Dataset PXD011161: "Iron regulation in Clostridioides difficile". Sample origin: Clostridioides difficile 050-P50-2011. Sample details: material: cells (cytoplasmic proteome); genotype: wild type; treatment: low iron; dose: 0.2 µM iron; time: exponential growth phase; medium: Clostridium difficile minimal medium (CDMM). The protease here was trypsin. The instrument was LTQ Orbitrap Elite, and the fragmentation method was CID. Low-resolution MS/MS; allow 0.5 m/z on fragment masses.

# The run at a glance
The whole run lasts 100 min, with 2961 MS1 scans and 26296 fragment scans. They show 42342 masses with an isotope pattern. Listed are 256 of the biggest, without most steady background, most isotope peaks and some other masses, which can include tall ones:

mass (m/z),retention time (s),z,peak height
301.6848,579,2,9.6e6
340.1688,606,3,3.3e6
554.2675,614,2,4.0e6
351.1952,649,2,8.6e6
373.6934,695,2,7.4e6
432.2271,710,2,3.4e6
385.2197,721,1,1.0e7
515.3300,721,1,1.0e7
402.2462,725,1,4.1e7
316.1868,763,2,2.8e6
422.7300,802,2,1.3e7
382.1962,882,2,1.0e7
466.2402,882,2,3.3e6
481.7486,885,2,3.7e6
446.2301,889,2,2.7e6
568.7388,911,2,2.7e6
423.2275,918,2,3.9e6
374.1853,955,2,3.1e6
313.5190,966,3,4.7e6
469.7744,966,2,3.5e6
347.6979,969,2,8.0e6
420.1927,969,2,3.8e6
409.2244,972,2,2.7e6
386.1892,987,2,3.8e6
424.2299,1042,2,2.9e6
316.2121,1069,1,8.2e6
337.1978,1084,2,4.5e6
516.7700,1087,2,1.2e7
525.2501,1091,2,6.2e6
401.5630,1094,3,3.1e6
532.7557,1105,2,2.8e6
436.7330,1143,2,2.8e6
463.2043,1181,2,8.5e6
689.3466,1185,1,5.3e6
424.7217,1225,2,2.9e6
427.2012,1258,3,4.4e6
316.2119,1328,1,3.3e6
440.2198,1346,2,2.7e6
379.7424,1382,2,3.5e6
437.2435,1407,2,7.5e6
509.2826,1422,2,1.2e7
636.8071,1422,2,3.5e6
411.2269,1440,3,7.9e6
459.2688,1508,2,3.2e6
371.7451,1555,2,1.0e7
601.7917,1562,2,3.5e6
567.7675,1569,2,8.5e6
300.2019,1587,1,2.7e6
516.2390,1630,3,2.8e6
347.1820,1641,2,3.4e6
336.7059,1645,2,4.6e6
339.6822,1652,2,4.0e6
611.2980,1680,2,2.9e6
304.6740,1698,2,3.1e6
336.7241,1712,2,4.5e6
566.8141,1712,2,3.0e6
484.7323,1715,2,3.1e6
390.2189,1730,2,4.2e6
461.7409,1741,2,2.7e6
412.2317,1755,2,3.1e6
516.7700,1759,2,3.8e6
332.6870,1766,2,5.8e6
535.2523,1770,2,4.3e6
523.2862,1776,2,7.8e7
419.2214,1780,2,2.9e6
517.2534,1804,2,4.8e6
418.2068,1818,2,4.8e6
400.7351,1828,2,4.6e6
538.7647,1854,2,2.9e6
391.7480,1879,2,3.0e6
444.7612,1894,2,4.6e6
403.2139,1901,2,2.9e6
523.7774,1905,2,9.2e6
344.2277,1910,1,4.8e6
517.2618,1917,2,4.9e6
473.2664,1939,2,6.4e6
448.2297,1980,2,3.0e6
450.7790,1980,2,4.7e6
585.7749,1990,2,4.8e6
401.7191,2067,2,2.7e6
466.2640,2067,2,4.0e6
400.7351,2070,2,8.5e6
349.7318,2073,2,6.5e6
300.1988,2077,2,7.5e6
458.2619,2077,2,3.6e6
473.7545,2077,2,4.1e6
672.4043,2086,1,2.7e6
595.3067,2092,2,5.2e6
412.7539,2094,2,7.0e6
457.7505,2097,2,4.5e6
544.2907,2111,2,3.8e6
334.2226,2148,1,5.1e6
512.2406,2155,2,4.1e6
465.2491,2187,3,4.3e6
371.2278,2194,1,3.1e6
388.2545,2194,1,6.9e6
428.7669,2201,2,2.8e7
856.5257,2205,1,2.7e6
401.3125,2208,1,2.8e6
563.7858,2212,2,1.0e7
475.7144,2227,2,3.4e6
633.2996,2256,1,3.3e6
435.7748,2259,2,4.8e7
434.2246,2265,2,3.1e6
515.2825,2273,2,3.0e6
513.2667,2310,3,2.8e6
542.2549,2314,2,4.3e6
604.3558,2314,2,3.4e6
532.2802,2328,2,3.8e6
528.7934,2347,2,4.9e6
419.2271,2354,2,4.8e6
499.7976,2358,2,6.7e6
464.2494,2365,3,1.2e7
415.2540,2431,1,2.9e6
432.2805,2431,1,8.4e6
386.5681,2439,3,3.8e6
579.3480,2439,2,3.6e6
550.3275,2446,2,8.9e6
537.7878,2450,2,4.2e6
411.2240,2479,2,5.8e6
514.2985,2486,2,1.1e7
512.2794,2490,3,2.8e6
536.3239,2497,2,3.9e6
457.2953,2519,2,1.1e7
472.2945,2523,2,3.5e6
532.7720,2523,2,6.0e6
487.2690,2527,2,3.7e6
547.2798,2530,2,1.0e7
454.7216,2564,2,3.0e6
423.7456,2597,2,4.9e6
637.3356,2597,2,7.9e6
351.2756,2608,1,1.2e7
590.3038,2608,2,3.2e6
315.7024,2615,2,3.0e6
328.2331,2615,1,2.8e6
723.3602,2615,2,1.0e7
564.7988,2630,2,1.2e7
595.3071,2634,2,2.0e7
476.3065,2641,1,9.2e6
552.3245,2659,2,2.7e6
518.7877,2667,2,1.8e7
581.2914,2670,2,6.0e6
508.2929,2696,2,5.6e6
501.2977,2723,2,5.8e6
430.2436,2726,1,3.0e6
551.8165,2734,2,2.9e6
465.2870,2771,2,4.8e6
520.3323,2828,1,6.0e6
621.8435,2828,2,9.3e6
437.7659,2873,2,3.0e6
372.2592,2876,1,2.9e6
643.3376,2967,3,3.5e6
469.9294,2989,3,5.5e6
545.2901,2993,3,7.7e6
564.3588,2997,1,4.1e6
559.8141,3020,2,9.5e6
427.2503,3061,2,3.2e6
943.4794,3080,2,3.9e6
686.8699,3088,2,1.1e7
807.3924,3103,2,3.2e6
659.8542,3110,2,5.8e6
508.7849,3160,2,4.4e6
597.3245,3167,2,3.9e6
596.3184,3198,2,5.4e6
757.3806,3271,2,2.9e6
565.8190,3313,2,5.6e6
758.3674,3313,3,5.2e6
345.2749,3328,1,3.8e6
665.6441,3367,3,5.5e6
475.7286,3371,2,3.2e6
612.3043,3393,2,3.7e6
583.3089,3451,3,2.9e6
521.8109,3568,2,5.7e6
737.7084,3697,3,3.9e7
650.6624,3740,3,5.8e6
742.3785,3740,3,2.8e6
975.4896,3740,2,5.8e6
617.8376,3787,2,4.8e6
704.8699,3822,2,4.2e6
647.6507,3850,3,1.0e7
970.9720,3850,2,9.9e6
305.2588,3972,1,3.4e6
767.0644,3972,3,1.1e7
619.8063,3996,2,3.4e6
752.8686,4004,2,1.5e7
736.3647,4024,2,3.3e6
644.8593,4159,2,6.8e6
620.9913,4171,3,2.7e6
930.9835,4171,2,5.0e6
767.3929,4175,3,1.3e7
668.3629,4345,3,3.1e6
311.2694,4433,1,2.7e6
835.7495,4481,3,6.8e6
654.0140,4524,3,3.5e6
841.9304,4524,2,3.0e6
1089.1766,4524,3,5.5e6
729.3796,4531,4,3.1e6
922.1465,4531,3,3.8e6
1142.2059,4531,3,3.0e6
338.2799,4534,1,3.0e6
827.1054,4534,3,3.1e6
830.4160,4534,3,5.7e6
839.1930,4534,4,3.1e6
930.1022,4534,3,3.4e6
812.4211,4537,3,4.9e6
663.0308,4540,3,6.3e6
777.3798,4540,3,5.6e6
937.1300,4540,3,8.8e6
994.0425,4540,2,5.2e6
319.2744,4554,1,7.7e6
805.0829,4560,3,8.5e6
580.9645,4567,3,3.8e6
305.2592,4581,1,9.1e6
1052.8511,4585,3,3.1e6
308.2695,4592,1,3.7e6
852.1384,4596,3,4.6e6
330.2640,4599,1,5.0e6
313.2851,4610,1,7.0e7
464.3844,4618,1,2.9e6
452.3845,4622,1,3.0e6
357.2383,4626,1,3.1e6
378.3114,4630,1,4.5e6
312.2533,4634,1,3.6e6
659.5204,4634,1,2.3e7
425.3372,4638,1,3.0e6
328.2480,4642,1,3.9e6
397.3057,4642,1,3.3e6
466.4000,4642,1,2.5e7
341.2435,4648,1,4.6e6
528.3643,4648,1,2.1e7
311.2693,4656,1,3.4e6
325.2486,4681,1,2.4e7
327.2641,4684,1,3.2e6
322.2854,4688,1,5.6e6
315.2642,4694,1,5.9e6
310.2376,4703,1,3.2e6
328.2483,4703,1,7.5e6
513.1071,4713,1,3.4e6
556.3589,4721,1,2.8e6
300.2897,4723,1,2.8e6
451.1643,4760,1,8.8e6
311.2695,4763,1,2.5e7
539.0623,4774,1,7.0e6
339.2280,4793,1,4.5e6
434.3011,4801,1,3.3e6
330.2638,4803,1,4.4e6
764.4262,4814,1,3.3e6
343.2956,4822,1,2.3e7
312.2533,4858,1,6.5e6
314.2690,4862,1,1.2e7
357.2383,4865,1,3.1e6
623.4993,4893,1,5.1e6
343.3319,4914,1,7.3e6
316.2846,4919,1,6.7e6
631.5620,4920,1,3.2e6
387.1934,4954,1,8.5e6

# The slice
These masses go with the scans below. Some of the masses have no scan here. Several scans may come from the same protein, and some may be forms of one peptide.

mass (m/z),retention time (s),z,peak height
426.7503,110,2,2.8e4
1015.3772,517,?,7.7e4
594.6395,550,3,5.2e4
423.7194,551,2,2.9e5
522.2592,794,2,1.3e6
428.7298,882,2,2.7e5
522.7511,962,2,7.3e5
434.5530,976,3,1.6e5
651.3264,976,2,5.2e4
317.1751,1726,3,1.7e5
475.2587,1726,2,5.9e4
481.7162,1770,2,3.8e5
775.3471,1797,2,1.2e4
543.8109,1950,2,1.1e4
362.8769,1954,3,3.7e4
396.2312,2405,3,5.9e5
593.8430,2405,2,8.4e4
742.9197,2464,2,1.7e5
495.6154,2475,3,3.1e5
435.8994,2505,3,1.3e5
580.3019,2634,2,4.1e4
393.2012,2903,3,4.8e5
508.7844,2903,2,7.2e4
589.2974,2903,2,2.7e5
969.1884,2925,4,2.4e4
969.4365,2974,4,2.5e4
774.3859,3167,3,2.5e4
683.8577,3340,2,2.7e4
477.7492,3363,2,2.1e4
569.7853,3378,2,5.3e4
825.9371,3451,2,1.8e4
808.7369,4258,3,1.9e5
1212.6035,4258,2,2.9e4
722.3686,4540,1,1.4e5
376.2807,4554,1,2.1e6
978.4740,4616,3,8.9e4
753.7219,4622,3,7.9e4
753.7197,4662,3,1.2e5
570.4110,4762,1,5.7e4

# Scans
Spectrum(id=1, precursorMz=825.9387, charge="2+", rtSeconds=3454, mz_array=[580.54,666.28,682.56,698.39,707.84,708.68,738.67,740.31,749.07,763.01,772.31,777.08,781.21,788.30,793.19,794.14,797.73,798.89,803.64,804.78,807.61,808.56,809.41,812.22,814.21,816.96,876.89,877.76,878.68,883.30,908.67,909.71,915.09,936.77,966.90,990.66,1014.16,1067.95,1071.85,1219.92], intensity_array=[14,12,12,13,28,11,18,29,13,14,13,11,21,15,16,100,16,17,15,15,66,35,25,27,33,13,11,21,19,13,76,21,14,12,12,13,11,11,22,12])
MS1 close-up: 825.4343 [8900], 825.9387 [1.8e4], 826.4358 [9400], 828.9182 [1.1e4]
Best match: none found

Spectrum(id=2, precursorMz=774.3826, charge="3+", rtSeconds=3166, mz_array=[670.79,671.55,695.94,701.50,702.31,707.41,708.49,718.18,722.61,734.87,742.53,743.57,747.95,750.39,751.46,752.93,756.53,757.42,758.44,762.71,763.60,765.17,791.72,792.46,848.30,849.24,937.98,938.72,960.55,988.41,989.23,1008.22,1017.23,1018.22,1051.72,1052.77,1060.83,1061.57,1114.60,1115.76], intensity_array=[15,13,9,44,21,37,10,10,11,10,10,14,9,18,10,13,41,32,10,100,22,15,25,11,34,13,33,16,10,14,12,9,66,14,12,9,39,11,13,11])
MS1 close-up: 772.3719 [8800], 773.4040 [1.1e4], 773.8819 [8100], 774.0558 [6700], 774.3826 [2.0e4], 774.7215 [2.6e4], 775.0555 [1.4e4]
Best match: DVQVDIYPENMTEENVVKAK
Chance of being right: 60%
Fragment assignments:
b17^2+: 988.41

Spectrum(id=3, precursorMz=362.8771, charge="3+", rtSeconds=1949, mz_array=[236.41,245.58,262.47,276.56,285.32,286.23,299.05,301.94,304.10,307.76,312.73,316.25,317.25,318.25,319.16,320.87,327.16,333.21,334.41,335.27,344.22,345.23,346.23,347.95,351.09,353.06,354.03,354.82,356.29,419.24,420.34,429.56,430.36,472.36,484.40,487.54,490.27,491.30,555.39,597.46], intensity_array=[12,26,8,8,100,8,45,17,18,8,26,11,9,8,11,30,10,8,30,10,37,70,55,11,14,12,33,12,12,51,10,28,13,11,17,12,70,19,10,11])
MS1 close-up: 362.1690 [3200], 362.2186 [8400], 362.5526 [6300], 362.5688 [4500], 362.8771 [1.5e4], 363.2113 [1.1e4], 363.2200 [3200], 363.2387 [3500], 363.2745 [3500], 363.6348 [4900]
Best match: LKEILADER
Chance of being right: 99%
Fragment assignments:
y4^2+: 245.58
b5^2+: 299.05
y2: 304.10
y3: 419.24
y3 isotope: 420.34
b4: 484.40
y8^2+: 487.54
y4: 490.27
y4 isotope: 491.30
b5: 597.46

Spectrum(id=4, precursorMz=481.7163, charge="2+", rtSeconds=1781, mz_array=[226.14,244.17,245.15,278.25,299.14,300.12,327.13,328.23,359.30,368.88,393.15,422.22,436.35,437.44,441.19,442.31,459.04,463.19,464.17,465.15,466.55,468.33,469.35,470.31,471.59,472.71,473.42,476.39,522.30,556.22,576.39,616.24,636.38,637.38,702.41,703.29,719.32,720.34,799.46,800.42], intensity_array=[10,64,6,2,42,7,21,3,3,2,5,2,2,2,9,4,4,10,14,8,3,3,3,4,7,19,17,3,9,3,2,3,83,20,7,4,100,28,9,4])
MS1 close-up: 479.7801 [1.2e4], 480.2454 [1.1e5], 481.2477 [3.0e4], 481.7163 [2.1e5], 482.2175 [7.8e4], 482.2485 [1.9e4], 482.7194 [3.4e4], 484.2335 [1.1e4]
Best match: YYNYDPK
Chance of being right: 99%
Fragment assignments:
y2-H2O: 226.14
y2: 244.17
a2: 299.14
b2: 327.13
y3: 359.30
b3: 441.19
prec-H2O^2+: 472.71
y4: 522.30
y5: 636.38
y5 isotope: 637.38
b5: 719.32
b5 isotope: 720.34
y6: 799.46
y6 isotope: 800.42

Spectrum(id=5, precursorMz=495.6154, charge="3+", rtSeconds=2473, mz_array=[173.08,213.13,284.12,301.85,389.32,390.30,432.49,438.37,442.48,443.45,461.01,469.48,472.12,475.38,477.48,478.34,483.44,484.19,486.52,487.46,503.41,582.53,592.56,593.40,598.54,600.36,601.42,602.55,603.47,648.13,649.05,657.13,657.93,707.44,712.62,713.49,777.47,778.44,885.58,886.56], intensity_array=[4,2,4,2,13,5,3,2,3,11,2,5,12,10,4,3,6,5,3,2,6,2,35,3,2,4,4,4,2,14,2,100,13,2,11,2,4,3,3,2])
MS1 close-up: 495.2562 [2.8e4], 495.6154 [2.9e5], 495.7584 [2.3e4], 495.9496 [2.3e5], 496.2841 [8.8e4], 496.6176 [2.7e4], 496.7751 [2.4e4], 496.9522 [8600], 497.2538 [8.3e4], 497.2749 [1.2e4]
Best match: ATEGKIPGEVISGVK
Chance of being right: 99%
Fragment assignments:
b2: 173.08
b3-H2O: 284.12
y6^2+: 301.85
y12-H2O^3+: 389.32
b9^2+: 442.48
y9^2+: 443.45
y14^3+: 472.12
y5: 503.41
y12^2+: 592.56
b6: 600.36
y6: 602.55
y6 isotope: 603.47
y13-H2O^2+: 648.13
y13^2+: 657.13
y9: 885.58
y9 isotope: 886.56

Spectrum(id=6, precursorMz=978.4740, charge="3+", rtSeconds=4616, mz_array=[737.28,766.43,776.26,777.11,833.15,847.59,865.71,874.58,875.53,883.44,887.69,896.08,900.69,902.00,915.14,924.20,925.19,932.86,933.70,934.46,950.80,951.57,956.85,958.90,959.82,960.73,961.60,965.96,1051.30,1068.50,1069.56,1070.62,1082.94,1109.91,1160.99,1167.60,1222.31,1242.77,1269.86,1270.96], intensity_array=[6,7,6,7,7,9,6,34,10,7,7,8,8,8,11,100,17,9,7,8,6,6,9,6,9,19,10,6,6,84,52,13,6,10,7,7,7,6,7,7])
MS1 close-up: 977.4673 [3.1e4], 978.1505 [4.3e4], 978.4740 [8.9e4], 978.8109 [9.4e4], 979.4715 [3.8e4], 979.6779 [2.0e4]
Best match: SDAESYLGQTVTEAVITVPAYFTDAQR picked at isotope +1
Chance of being right: 25%
Could also be: SDAESYLGQ(deam)TVTEAVITVPAYFTDAQR, 25%; SDAESYLGQTVTEAVITVPAYFTDAQ(deam)R, 5%
Fragment assignments for the first candidate:
y6: 737.28
b7: 766.43
b17-H2O^2+: 874.58
b18-H2O^2+: 924.20
b9-NH3: 934.46
b9: 951.57
y9: 1068.50
y9 isotope: 1069.56
y10: 1167.60
y22^2+: 1222.31

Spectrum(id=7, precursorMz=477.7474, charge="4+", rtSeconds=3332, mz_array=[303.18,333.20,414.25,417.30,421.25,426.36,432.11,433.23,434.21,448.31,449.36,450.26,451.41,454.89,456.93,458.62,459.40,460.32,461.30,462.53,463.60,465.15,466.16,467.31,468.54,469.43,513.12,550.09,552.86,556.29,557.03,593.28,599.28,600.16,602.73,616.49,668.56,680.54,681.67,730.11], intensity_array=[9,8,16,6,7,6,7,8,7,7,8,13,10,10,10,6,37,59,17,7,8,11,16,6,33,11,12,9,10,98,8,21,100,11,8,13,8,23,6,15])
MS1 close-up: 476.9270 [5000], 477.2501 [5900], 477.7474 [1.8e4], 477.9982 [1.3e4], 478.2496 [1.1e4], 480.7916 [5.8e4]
Best match: LEEFREIRDGNVFQR
Chance of being right: 80%
Fragment assignments:
y2: 303.18
y3-NH3: 433.23
y3: 450.26
b7^2+: 459.40
y12^3+: 513.12
y9^2+: 552.86
y13^3+: 556.29
y14^3+: 599.28
b11^2+: 680.54
b12^2+: 730.11

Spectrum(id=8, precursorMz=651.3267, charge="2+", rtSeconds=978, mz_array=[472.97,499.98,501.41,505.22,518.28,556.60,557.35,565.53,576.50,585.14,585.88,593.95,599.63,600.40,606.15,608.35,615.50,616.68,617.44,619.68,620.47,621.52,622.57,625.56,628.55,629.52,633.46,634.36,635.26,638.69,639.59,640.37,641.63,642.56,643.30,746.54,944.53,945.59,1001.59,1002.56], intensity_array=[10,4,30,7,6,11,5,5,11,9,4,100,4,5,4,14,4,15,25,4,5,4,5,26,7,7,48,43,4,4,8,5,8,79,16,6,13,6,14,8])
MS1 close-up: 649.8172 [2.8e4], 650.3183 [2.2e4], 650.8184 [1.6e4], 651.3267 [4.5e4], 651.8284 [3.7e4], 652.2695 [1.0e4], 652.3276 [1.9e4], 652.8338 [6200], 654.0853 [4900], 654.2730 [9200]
Best match: N(deam)GQGPTEVNKTR
Chance of being right: 95%
Fragment assignments:
y8^2+: 472.97
y9^2+ or y4-NH3: 501.41
y4: 518.28
y10^2+: 565.53
y11^2+: 593.95
y5-NH3: 600.40
y5: 617.44
prec-H2O^2+: 642.56
y6: 746.54
y8: 944.53
y8 isotope: 945.59
y9: 1001.59
y9 isotope: 1002.56

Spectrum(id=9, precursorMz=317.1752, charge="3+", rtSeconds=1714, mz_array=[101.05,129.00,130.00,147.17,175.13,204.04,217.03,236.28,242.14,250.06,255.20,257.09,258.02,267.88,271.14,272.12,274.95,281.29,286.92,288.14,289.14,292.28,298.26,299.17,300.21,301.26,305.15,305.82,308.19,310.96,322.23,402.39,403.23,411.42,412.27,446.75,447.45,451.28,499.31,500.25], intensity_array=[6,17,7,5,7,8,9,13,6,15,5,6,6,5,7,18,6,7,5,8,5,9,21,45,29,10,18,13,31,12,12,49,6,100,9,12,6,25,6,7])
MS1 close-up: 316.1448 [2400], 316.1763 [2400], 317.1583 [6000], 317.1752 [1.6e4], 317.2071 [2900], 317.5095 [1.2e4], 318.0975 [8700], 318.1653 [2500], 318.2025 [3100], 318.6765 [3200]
Best match: GAKLEEFR
Chance of being right: 99%
Fragment assignments:
a2: 101.05
b2: 129.00
y1: 175.13
b5^2+: 250.06
b3: 257.09
y2-NH3: 305.15
b6-H2O^2+: 305.82
y2: 322.23
y6-H2O^2+: 402.39
y6^2+: 411.42
y7^2+: 446.75
y3: 451.28
b5: 499.31

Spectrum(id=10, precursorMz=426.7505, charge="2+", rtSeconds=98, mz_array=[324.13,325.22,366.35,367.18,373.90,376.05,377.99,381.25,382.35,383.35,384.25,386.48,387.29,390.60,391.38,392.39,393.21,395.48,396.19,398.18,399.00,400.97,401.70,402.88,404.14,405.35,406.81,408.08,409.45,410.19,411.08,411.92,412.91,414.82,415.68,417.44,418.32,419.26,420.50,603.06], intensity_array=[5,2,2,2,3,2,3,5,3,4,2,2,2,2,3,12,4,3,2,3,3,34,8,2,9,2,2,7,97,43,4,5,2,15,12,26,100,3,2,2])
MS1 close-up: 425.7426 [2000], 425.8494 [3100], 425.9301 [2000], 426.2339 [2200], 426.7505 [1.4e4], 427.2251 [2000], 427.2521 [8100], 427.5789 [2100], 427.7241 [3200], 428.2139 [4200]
Best match: no confident match

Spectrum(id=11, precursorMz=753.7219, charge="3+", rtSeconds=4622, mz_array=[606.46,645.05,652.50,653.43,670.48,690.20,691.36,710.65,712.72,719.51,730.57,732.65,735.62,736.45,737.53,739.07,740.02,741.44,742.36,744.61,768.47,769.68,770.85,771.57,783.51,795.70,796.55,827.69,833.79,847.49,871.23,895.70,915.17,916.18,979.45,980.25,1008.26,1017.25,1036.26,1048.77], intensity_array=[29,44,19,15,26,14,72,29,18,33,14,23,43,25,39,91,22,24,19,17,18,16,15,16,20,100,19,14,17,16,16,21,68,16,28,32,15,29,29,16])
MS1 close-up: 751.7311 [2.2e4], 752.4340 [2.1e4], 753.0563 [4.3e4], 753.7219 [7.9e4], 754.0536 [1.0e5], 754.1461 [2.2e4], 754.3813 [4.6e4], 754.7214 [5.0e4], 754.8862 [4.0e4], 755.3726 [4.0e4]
Best match: IIDGASILGMFM(ox)M(ox)GALSATTVK
Chance of being right: 40%
Could also be: IIDGASILGM(ox)FMM(ox)GALSATTVK, 30%; IIDGASILGM(ox)FM(ox)MGALSATTVK, 20%
Positional isomers that this scan does not fully resolve.
Fragment assignments for the first candidate:
y6: 606.46
y12^2+: 645.05
b7-H2O: 652.50
b7: 670.48
y13^2+: 710.65
y7: 719.51
b14^2+: 735.62
y14^2+: 739.07
b8: 783.51
y15^2+: 795.70
b16^2+: 827.69
y9: 847.49
b17^2+: 871.23
y17^2+: 895.70
y20^2+: 1017.25

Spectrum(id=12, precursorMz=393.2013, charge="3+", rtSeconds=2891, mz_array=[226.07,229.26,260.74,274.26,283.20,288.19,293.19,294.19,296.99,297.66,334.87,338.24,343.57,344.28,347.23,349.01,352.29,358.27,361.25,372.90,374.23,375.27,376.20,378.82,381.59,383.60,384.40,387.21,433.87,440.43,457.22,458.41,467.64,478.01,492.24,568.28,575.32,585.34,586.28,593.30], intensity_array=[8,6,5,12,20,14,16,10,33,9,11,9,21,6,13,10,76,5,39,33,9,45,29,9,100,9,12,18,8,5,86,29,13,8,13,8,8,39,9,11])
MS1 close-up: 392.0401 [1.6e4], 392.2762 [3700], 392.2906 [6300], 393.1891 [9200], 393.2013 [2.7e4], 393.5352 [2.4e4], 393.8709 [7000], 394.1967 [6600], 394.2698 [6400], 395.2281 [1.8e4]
Best match: DKTFTQYFK
Chance of being right: 99%
Fragment assignments:
y3^2+: 229.26
y4^2+: 293.19
y2: 294.19
b5^2+: 296.99
b6-H2O^2+: 352.29
b6^2+: 361.25
prec-H2O^3+: 387.21
b7-H2O^2+: 433.87
y3: 457.22
y3 isotope: 458.41
b4: 492.24
b5-H2O: 575.32
y4: 585.34
y4 isotope: 586.28
b5: 593.30

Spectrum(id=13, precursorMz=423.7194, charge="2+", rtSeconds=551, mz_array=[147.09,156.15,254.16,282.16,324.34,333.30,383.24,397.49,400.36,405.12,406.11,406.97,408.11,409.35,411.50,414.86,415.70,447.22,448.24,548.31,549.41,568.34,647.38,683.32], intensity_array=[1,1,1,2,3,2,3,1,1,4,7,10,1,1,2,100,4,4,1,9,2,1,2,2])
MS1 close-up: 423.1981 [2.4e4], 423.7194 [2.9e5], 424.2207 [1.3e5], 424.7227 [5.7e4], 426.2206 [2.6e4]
Best match: QAVTNADK
Chance of being right: 99%
Fragment assignments:
b3-NH3: 282.16
y6^2+: 324.34
b4-NH3: 383.24
prec-H2O^2+: 414.86
y4: 447.22
y4 isotope: 448.24
y5: 548.31
y5 isotope: 549.41
y6: 647.38

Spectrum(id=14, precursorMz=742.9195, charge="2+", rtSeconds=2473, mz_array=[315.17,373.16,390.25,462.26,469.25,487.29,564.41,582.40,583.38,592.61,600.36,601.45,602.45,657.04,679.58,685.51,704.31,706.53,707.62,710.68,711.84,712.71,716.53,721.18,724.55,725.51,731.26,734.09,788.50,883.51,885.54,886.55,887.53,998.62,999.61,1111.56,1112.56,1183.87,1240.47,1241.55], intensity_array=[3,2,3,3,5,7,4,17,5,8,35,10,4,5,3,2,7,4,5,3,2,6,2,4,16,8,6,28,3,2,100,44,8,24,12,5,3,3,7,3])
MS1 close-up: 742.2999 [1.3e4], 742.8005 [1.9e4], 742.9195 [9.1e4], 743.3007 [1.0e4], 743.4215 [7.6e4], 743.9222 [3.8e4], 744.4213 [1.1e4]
Same neutral mass as scan 5, in a different charge state and at about the same time. The peaks in common include scan 5's b6, y6, y9, y12^2+ and y13^2+.
Best match: ATEGKIPGEVISGVK
Chance of being right: 99%
Fragment assignments:
y4-NH3: 373.16
y4: 390.25
b5-H2O: 469.25
b5: 487.29
b6-H2O: 582.40
y12^2+: 592.61
b6: 600.36
b6 isotope: 601.45
y6: 602.45
y13^2+: 657.04
y14^2+: 707.62
prec-H2O^2+: 734.09
y8: 788.50
b9: 883.51
y9: 885.54
y9 isotope: 886.55
y10: 998.62
y10 isotope: 999.61
y12: 1183.87

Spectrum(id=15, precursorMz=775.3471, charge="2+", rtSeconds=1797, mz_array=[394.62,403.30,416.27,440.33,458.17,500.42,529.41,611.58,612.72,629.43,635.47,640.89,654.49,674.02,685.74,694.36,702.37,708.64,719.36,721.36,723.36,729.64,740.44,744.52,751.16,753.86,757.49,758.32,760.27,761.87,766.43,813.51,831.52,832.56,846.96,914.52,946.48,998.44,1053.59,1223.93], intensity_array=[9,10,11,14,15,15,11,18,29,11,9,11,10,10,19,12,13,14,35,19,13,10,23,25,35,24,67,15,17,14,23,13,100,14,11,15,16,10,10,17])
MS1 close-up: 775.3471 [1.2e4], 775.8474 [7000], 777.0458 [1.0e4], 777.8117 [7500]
Best match: YYNYDPKNDTEK
Chance of being right: 30%
Fragment assignments:
y7^2+: 416.27
b5-NH3: 702.37
b5: 719.36
prec-H2O^2+: 766.43
y7-H2O: 813.51
y7: 831.52
y7 isotope: 832.56
y8: 946.48

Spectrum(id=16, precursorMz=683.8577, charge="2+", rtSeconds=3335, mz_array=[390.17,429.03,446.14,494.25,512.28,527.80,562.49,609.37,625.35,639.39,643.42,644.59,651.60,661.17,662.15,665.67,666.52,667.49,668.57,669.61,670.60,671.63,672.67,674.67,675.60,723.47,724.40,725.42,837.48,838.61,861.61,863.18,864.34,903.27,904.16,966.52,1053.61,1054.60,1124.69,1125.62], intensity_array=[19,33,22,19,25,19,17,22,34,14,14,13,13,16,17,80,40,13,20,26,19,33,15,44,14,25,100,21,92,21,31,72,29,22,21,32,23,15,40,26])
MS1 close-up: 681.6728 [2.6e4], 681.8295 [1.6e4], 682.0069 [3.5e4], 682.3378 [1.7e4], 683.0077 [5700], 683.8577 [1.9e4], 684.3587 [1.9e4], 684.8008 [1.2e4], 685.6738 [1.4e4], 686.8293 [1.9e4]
Best match: EIASEIDYSIVK
Chance of being right: 99%
Fragment assignments:
b5-H2O: 512.28
y5: 609.37
b6-H2O: 625.35
b6: 643.42
prec-H2O^2+: 674.67
y6: 724.40
y6 isotope: 725.42
y7: 837.48
y7 isotope: 838.61
y8: 966.52
y9: 1053.61
y9 isotope: 1054.60
y10: 1124.69
y10 isotope: 1125.62

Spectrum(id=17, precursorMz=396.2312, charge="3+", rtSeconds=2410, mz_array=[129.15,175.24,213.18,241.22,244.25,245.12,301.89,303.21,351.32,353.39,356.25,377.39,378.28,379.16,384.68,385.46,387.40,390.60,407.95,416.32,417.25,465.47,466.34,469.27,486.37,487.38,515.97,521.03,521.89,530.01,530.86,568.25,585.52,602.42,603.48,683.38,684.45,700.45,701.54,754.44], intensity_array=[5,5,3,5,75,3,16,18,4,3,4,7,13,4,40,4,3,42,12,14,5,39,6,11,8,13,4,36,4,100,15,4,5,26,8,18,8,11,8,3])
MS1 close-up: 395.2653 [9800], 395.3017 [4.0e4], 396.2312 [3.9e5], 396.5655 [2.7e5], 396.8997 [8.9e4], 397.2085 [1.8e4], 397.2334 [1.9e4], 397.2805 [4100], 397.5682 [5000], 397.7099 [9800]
Best match: KEDLVDALKR
Chance of being right: 99%
Fragment assignments:
y1: 175.24
b2-NH3: 241.22
y5^2+: 301.89
y2: 303.21
b3-NH3: 356.25
b7-H2O^2+: 377.39
prec-H2O^3+: 390.60
y7^2+: 407.95
y3: 416.32
y3 isotope: 417.25
y8^2+: 465.47
b4-NH3: 469.27
b4: 486.37
y4: 487.38
y9-H2O^2+: 521.03
y9^2+: 530.01
y5: 602.42
y5 isotope: 603.48
b6-NH3: 683.38
b6: 700.45
b7-NH3: 754.44

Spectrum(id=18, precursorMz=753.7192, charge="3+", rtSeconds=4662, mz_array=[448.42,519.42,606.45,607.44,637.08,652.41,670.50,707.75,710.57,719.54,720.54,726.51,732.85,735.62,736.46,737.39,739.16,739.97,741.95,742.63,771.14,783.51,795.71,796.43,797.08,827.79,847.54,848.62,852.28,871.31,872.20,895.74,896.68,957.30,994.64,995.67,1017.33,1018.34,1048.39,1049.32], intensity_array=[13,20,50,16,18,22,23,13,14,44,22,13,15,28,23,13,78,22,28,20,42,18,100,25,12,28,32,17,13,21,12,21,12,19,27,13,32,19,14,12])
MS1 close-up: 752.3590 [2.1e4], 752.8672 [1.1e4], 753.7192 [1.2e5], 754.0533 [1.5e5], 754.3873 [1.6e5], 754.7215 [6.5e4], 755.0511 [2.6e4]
Best match: IIDGASILGM(ox)FMM(ox)GALSATTVK
Chance of being right: 65%
Could also be: IIDGASILGMFM(ox)M(ox)GALSATTVK, 25%; IIDGASILGM(ox)FM(ox)MGALSATTVK, 10%
Positional isomers that this scan does not fully resolve.
Fragment assignments for the first candidate:
y4: 448.42
y5: 519.42
y6: 606.45
y6 isotope: 607.44
y12^2+: 637.08
b7-H2O: 652.41
b7: 670.50
y13^2+: 710.57
y7: 719.54
y7 isotope: 720.54
b14-H2O^2+: 726.51
b14^2+: 735.62
y14^2+: 739.16
b15^2+: 771.14
b8: 783.51
y15^2+: 795.71
b16^2+: 827.79
y9: 847.54
y9 isotope: 848.62
y16^2+: 852.28
b17^2+: 871.31
y17^2+: 895.74
b19^2+: 957.30
y10: 994.64
y10 isotope: 995.67
y20^2+: 1017.33

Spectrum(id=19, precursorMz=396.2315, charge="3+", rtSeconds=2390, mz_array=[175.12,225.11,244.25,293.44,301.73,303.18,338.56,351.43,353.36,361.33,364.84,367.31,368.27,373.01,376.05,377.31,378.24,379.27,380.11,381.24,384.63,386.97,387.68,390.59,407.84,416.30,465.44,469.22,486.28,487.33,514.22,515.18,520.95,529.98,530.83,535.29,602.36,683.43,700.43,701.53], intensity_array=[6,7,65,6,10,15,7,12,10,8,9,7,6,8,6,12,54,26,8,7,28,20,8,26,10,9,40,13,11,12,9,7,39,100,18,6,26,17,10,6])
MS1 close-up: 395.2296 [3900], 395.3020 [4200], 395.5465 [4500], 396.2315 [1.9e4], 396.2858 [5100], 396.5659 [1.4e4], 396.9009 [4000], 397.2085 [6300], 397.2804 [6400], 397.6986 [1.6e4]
The same precursor as scan 17 and at about the same time. The peaks in common include that scan's y2, y3, y4, y5, y5^2+, y7^2+, y8^2+ and y9^2+.
Best match: KEDLVDALKR
Chance of being right: 99%
Fragment assignments:
y1: 175.12
y5^2+: 301.73
y2: 303.18
y6^2+: 351.43
b7-H2O^2+: 377.31
prec-H2O^3+: 390.59
y7^2+: 407.84
y3: 416.30
y8^2+: 465.44
b4-NH3: 469.22
b4: 486.28
y4: 487.33
y9-H2O^2+: 520.95
y9^2+: 529.98
y5: 602.36
y6-H2O: 683.43
b6: 700.43

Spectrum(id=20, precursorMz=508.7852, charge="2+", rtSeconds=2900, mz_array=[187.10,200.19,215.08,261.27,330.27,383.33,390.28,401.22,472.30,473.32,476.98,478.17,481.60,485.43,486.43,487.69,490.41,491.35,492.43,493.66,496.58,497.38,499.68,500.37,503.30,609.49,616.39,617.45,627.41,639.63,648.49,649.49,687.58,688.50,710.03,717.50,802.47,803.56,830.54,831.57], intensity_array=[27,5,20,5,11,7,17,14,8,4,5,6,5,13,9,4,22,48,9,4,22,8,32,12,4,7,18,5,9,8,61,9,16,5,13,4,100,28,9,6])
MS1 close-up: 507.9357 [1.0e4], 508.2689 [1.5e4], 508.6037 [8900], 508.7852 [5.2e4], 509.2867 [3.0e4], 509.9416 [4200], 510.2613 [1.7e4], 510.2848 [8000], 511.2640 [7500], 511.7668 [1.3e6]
Best match: TLDAILEGGK
Chance of being right: 99%
Fragment assignments:
a2 or y2-NH3: 187.10
b2: 215.08
y3: 261.27
b3: 330.27
b4-H2O: 383.33
y4: 390.28
b4: 401.22
prec-H2O^2+: 499.68
y5: 503.30
b6-H2O: 609.49
y6: 616.39
y6 isotope: 617.45
b6: 627.41
y7: 687.58
y7 isotope: 688.50
y8: 802.47
y8 isotope: 803.56

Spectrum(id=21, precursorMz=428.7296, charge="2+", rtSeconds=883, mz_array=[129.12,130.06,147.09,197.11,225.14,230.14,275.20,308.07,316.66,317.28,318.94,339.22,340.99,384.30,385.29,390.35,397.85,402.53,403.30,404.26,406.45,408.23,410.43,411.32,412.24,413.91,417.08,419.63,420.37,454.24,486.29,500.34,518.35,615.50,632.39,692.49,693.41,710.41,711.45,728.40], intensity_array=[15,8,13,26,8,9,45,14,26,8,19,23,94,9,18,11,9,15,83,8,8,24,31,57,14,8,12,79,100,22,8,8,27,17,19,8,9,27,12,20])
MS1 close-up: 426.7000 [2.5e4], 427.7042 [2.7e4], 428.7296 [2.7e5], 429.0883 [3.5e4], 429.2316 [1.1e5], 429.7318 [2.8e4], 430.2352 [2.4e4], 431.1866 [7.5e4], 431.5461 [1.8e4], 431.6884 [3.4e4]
Best match: (pyro)-QINDKGAK
Chance of being right: 99%
Fragment assignments:
y1-H2O: 129.12
y1: 147.09
a2: 197.11
b2: 225.14
y3: 275.20
y6^2+: 316.66
b3: 339.22
y4: 403.30
y4 isotope: 404.26
prec-H2O^2+: 419.63
b4: 454.24
y5-H2O: 500.34
y5: 518.35
y6: 632.39
b7-NH3: 693.41
b7: 710.41
b7 isotope: 711.45
y7-NH3: 728.40

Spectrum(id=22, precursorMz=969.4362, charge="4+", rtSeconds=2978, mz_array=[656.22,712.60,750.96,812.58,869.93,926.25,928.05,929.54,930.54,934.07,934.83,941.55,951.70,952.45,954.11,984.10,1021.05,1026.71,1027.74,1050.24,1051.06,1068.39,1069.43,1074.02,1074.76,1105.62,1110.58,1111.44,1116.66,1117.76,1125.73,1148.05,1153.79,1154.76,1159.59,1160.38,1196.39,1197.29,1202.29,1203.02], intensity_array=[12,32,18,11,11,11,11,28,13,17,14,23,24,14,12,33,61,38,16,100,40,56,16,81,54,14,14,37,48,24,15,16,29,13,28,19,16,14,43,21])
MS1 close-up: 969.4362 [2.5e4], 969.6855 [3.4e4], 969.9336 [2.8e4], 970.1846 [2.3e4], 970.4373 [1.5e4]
Best match: AAQEQQAAQGAEQAQDNGPKDDN(deam)VVDADFKEVDEDK
Chance of being right: 35%
Could also be: AAQEQQAAQGAEQAQDN(deam)GPKDDNVVDADFKEVDEDK, 30%; AAQEQQAAQGAEQAQDNGPKDDNVVDADFKEVDEDK picked at isotope +1, 5%
Fragment assignments for the first candidate:
b6: 656.22
y20^3+: 750.96
y14^2+: 812.58
y15^2+: 869.93
b9: 926.25
y27^3+: 984.10
y28^3+: 1026.71
y29^3+: 1050.24
y19^2+: 1068.39
y30^3+: 1074.02
y31^3+ or y20-H2O^2+: 1116.66
y20^2+: 1125.73
y33^3+: 1202.29

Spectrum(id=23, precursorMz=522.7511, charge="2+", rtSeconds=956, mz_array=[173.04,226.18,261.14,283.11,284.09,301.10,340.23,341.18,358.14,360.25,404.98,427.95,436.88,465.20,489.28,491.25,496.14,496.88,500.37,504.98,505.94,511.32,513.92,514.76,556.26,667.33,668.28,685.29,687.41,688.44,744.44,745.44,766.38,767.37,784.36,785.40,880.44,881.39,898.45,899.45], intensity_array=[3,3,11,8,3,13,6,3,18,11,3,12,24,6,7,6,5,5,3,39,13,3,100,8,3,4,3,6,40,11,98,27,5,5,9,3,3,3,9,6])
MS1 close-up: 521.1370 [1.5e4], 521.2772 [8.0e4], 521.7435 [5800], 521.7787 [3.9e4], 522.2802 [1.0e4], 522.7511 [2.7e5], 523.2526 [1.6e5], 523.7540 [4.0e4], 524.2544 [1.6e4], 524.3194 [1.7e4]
Relative to scan 8, this peptide measures about 257.15 Da lighter. Shifted by that mass: scan 8's y4 to 261.14 (y2 here), y5 to 360.25 (y3 here), y6 to 489.28 (y4 here), y8 to 687.41 (y6 here), y9 to 744.44 (y7 here).
Best match: N(deam)GQGPTEVNK
Chance of being right: 98%
Fragment assignments:
b2: 173.04
y2: 261.14
b3-H2O: 283.11
b3: 301.10
b4-H2O: 340.23
b4: 358.14
y3: 360.25
y8-H2O^2+: 427.95
y8^2+: 436.88
y9^2+: 465.20
y4: 489.28
prec-H2O^2+: 513.92
b6: 556.26
b7-H2O: 667.33
b7: 685.29
y6: 687.41
y6 isotope: 688.44
y7: 744.44
y7 isotope: 745.44
b8-H2O: 766.38
b8: 784.36
b8 isotope: 785.40
b9-H2O: 880.44
b9: 898.45
b9 isotope: 899.45

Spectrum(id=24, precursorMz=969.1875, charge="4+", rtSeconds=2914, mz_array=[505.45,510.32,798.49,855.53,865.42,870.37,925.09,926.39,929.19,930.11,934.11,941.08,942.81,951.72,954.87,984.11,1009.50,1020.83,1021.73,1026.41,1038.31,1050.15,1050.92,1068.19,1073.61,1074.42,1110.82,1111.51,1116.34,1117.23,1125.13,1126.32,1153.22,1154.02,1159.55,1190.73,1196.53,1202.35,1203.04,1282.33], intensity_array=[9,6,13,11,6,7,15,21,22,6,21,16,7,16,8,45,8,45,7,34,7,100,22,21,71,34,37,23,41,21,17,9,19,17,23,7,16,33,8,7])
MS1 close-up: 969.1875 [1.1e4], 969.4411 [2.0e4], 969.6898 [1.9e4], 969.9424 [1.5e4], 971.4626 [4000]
Best match: AAQEQQAAQGAEQAQDNGPKDDNVVDADFKEVDEDK
Chance of being right: 90%
Fragment assignments:
y8^2+: 505.45
b5-H2O: 510.32
b8: 798.49
b17^2+: 870.37
b9: 926.39
y25^3+: 941.08
y8: 1009.50
y28^3+: 1026.41
y29^3+: 1050.15
y19^2+: 1068.19
y30^3+: 1073.61
y31^3+: 1116.34
y20^2+: 1125.13
y33^3+: 1202.35
y23^2+: 1282.33

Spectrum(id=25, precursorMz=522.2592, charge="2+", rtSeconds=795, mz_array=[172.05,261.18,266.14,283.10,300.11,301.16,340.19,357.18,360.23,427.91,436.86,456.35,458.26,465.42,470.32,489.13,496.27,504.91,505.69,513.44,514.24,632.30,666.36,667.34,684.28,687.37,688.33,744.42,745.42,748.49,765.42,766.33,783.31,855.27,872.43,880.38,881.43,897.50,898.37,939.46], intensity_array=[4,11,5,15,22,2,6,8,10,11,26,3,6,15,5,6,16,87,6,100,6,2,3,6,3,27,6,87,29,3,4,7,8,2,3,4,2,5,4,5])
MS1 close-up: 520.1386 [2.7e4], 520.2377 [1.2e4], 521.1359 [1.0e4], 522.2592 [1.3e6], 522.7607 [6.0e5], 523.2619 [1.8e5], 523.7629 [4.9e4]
Compared with scan 23, this peptide measures about 0.98 Da lighter. Recurring here: scan 23's y2, y3, y4, y6, y7, y8^2+ and y9^2+.
Best match: NGQGPTEVNK
Chance of being right: 99%
Fragment assignments:
b2: 172.05
y2: 261.18
b3-NH3: 283.10
b3: 300.11
b4-NH3: 340.19
b4: 357.18
y3: 360.23
y8-H2O^2+: 427.91
y8^2+: 436.86
y9^2+: 465.42
y4: 489.13
prec-H2O^2+: 513.44
b7-H2O: 666.36
b7-NH3: 667.34
b7: 684.28
y6: 687.37
y6 isotope: 688.33
y7: 744.42
y7 isotope: 745.42
b8-H2O: 765.42
b8-NH3: 766.33
b8: 783.31
y8: 872.43
b9-NH3: 880.38
b9-NH3 isotope: 881.43
b9: 897.50

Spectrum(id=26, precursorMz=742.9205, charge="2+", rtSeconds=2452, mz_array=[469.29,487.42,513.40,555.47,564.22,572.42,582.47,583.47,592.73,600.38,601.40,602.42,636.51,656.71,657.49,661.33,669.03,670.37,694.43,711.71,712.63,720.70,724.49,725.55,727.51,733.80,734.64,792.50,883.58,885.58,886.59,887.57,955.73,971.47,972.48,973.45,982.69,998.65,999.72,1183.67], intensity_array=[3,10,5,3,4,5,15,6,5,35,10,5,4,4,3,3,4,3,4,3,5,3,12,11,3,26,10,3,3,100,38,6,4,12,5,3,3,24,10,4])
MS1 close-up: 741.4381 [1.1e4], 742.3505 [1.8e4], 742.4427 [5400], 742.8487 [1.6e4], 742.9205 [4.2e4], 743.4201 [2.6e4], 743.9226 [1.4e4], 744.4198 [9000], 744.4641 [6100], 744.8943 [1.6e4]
Same precursor as scan 14 and at about the same time. Recurring here: scan 14's b5, b6, b9, y6, y9, y10 and y12.
Best match: ATEGKIPGEVISGVK
Chance of being right: 99%
Fragment assignments:
b5-H2O: 469.29
b5: 487.42
a6: 572.42
b6-H2O: 582.47
b6: 600.38
b6 isotope: 601.40
y6: 602.42
prec-H2O^2+: 733.80
b9: 883.58
y9: 885.58
y9 isotope: 886.59
b10: 982.69
y10: 998.65
y10 isotope: 999.72
y12: 1183.67

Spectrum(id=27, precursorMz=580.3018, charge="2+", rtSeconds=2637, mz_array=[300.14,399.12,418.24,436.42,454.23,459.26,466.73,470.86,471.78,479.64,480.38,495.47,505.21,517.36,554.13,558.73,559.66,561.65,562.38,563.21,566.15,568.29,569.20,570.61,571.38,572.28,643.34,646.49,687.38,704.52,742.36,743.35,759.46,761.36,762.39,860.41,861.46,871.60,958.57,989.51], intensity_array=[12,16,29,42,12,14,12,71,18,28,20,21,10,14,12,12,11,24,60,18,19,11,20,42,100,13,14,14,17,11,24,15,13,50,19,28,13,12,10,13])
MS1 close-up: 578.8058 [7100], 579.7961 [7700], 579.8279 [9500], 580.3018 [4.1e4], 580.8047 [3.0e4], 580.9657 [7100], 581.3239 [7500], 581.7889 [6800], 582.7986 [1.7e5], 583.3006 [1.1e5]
Best match: unidentified

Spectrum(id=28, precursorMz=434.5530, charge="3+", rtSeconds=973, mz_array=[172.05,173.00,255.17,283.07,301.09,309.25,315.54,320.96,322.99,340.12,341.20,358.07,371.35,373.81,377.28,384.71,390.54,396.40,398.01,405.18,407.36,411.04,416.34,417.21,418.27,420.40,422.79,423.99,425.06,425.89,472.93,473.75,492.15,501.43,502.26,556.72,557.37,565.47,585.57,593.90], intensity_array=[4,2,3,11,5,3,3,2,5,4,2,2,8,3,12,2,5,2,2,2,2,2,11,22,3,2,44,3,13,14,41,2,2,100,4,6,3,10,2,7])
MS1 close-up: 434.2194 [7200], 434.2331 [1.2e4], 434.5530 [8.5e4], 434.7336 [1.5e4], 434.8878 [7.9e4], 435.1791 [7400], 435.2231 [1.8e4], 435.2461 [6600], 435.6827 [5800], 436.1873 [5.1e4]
Same neutral mass as scan 8, at another charge and at about the same time. Shared peaks include that scan's y8^2+, y10^2+ and y11^2+.
Best match: N(deam)GQGPTEVNKTR
Chance of being right: 98%
Fragment assignments:
b3-H2O: 283.07
b3: 301.09
b4-H2O: 340.12
b4: 358.07
y6^2+: 373.81
y10^3+: 377.28
y8^2+: 472.93
y9^2+: 501.43
y10^2+: 565.47
y11^2+: 593.90

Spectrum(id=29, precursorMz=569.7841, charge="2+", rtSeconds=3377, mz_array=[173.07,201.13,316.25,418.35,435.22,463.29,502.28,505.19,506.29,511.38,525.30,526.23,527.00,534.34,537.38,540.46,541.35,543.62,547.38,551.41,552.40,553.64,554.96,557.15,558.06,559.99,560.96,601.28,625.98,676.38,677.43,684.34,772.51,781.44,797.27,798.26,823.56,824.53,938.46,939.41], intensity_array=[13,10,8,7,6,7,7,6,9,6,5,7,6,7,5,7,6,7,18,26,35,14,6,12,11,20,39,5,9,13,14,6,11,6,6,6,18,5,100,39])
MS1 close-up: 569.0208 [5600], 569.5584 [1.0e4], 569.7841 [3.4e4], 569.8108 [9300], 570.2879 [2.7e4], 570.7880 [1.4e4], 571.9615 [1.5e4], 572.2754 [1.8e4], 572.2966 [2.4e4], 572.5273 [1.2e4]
Best match: SIDFEEALSK
Chance of being right: 99%
Fragment assignments:
a2: 173.07
b2: 201.13
b3: 316.25
y4: 418.35
a4: 435.22
b4: 463.29
y9^2+: 526.23
y5: 547.38
prec-H2O^2+: 560.96
y6: 676.38
y7: 823.56
y7 isotope: 824.53
y8: 938.46
y8 isotope: 939.41

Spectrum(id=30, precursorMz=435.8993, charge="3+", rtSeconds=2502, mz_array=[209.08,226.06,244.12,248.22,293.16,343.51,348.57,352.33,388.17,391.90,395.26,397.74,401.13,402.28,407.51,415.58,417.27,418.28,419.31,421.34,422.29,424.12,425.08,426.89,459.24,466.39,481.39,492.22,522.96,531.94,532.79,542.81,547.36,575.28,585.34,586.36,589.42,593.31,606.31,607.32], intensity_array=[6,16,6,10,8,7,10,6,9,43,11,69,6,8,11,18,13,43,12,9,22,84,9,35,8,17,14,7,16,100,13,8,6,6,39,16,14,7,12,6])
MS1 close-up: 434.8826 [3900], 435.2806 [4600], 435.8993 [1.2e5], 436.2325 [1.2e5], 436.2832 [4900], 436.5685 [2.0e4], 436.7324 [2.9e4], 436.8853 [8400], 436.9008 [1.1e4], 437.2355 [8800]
Against scan 12, the neutral mass is about 128.09 Da heavier. Shared peaks include that scan's b4 and b5. Shifted by that mass, divided by the ion's charge: that scan's y2 to 422.29 (y3 here), y3 to 585.34 (y4 here), y3^2+ to 293.16 (y4^2+ here).
Best match: DKTFTQYFKK
Chance of being right: 99%
Fragment assignments:
b2-H2O: 226.06
b2: 244.12
y4^2+: 293.16
y9^3+: 397.74
y3: 422.29
y7^2+: 481.39
b4: 492.22
y8^2+: 531.94
b5-H2O: 575.28
y4: 585.34
y4 isotope: 586.36
b5: 593.31

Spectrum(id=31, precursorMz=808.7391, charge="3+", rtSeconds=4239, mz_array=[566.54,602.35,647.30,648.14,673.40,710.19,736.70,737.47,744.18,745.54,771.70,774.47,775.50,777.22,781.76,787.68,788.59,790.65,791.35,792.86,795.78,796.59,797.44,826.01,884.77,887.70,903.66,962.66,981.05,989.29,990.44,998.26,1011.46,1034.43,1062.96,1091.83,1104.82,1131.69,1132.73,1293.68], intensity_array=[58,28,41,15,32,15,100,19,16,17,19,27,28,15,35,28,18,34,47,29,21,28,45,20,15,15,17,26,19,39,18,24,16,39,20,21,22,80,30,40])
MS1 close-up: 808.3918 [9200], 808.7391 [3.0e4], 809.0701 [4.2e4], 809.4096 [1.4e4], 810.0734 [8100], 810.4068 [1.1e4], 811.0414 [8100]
Best match: ELSSTM(ox)SSNINLPFITATAEGPK
Chance of being right: 90%
Fragment assignments:
y11^2+: 566.54
y6: 602.35
b12^2+ or b6-H2O: 647.30
y7: 673.40
y14^2+: 736.70
y8: 774.47
b15^2+: 826.01
b18^2+: 962.66
b19-H2O^2+: 989.29
b19^2+: 998.26
y10: 1034.43
b20^2+: 1062.96
y21^2+: 1091.83
y11: 1131.69
y11 isotope: 1132.73
b12: 1293.68

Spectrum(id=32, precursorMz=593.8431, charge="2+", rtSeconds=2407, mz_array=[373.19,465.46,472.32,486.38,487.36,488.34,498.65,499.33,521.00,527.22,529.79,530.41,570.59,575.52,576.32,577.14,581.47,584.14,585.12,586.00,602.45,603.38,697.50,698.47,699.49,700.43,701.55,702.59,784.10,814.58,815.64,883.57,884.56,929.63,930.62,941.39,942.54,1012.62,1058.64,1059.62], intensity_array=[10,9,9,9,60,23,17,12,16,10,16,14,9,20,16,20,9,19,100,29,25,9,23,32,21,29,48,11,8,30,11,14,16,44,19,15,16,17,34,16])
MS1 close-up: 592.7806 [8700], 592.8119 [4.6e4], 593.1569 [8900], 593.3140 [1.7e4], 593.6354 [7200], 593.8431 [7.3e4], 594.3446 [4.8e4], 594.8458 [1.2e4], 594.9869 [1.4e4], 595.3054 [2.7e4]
Same neutral mass as scan 17, at another charge and at about the same time. Recurring here: scan 17's b4, b6, y4, y5 and y8^2+.
Best match: KEDLVDALKR
Chance of being right: 99%
Fragment assignments:
b3: 373.19
y8^2+: 465.46
b4: 486.38
y4: 487.36
y4 isotope: 488.34
prec-H2O^2+: 585.12
y5: 602.45
y5 isotope: 603.38
b6: 700.43
y6: 701.55
y6 isotope: 702.59
y7: 814.58
y7 isotope: 815.64
b8: 884.56
y8: 929.63
y8 isotope: 930.62
b9: 1012.62
y9: 1058.64
y9 isotope: 1059.62

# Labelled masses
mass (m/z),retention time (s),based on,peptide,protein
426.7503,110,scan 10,unknown,-
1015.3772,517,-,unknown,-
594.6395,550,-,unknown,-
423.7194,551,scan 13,QAVTNADK,dnaK
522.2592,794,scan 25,NGQGPTEVNK,PTS system mannose-specific EIID component (A0A031WBE3)
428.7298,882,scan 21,(pyro)-QINDKGAK,Membrane protein (A0A2S1QI08)
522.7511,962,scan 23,N(deam)GQGPTEVNK,PTS system mannose-specific EIID component (A0A031WBE3)
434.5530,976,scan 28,N(deam)GQGPTEVNKTR,PTS system mannose-specific EIID component (A0A031WBE3)
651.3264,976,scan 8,N(deam)GQGPTEVNKTR,PTS system mannose-specific EIID component (A0A031WBE3)
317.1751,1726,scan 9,GAKLEEFR,Membrane protein (A0A2S1QI08)
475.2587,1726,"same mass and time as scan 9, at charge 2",GAKLEEFR,Membrane protein (A0A2S1QI08)
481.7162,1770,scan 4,YYNYDPK,Membrane protein (A0A2S1QI08)
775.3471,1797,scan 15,YYNYDPKNDTEK (only a guess),"Membrane protein (A0A2S1QI08), if the peptide is right"
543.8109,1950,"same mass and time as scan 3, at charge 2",LKEILADER,gyrA
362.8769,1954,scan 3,LKEILADER,gyrA
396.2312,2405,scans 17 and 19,KEDLVDALKR,PTS system mannose-specific EIID component (A0A031WBE3)
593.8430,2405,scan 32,KEDLVDALKR,PTS system mannose-specific EIID component (A0A031WBE3)
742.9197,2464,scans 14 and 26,ATEGKIPGEVISGVK,PTS system mannose-specific EIID component (A0A031WBE3)
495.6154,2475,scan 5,ATEGKIPGEVISGVK,PTS system mannose-specific EIID component (A0A031WBE3)
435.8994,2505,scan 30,DKTFTQYFKK,Membrane protein (A0A2S1QI08)
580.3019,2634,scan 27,unknown,-
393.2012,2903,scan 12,DKTFTQYFK,Membrane protein (A0A2S1QI08)
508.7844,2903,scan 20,TLDAILEGGK,Membrane protein (A0A2S1QI08)
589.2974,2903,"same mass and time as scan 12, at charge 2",DKTFTQYFK,Membrane protein (A0A2S1QI08)
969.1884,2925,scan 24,AAQEQQAAQGAEQAQDNGPKDDNVVDADFKEVDEDK,dnaK
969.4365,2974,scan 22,AAQEQQAAQGAEQAQDNGPKDDN(deam)VVDADFKEVDEDK (only a guess),"dnaK, if the peptide is right"
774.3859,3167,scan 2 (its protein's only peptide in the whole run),DVQVDIYPENMTEENVVKAK (uncertain),"ldhA, if the peptide is right (rests on one peptide)"
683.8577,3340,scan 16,EIASEIDYSIVK,wcaJ
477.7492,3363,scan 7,LEEFREIRDGNVFQR (uncertain),"Membrane protein (A0A2S1QI08), if the peptide is right"
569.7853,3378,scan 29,SIDFEEALSK,Phosphoglucomutase (A0A9P4DAI1)
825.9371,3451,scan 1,unknown,-
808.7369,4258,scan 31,ELSSTM(ox)SSNINLPFITATAEGPK,dnaK
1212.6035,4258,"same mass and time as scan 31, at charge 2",ELSSTM(ox)SSNINLPFITATAEGPK,dnaK
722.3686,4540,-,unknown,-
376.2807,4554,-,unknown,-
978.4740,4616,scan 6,SDAESYLGQTVTEAVITVPAYFTDAQR picked at isotope +1 (only a guess),"dnaK, if the peptide is right"
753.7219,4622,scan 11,IIDGASILGMFM(ox)M(ox)GALSATTVK (site uncertain),PTS system mannose-specific EIID component (A0A031WBE3)
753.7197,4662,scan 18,IIDGASILGM(ox)FMM(ox)GALSATTVK (site uncertain),PTS system mannose-specific EIID component (A0A031WBE3)
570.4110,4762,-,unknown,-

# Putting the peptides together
- Scans 4, 9, 12, 20, 21 and 30: 6 peptides of Membrane protein (KRM00_003069, A0A2S1QI08). These scans cover residues 121-130, 189-195, 201-213 and 224-233 of its 392 residues. Scans 7 and 15 may belong here too.
- Scans 5, 8, 11, 14, 17, 18, 19, 23, 25, 26, 28 and 32: 5 peptides of PTS system mannose-specific EIID component (manZ_5, A0A031WBE3). These scans cover residues 11-22, 69-78, 105-119 and 199-220 of its 287 residues.
- Scans 13, 24 and 31: 3 peptides of Chaperone protein DnaK (dnaK, Q182E8). These scans cover residues 57-64, 244-266 and 580-615 of its 615 residues. Scans 6 and 22 may belong here too.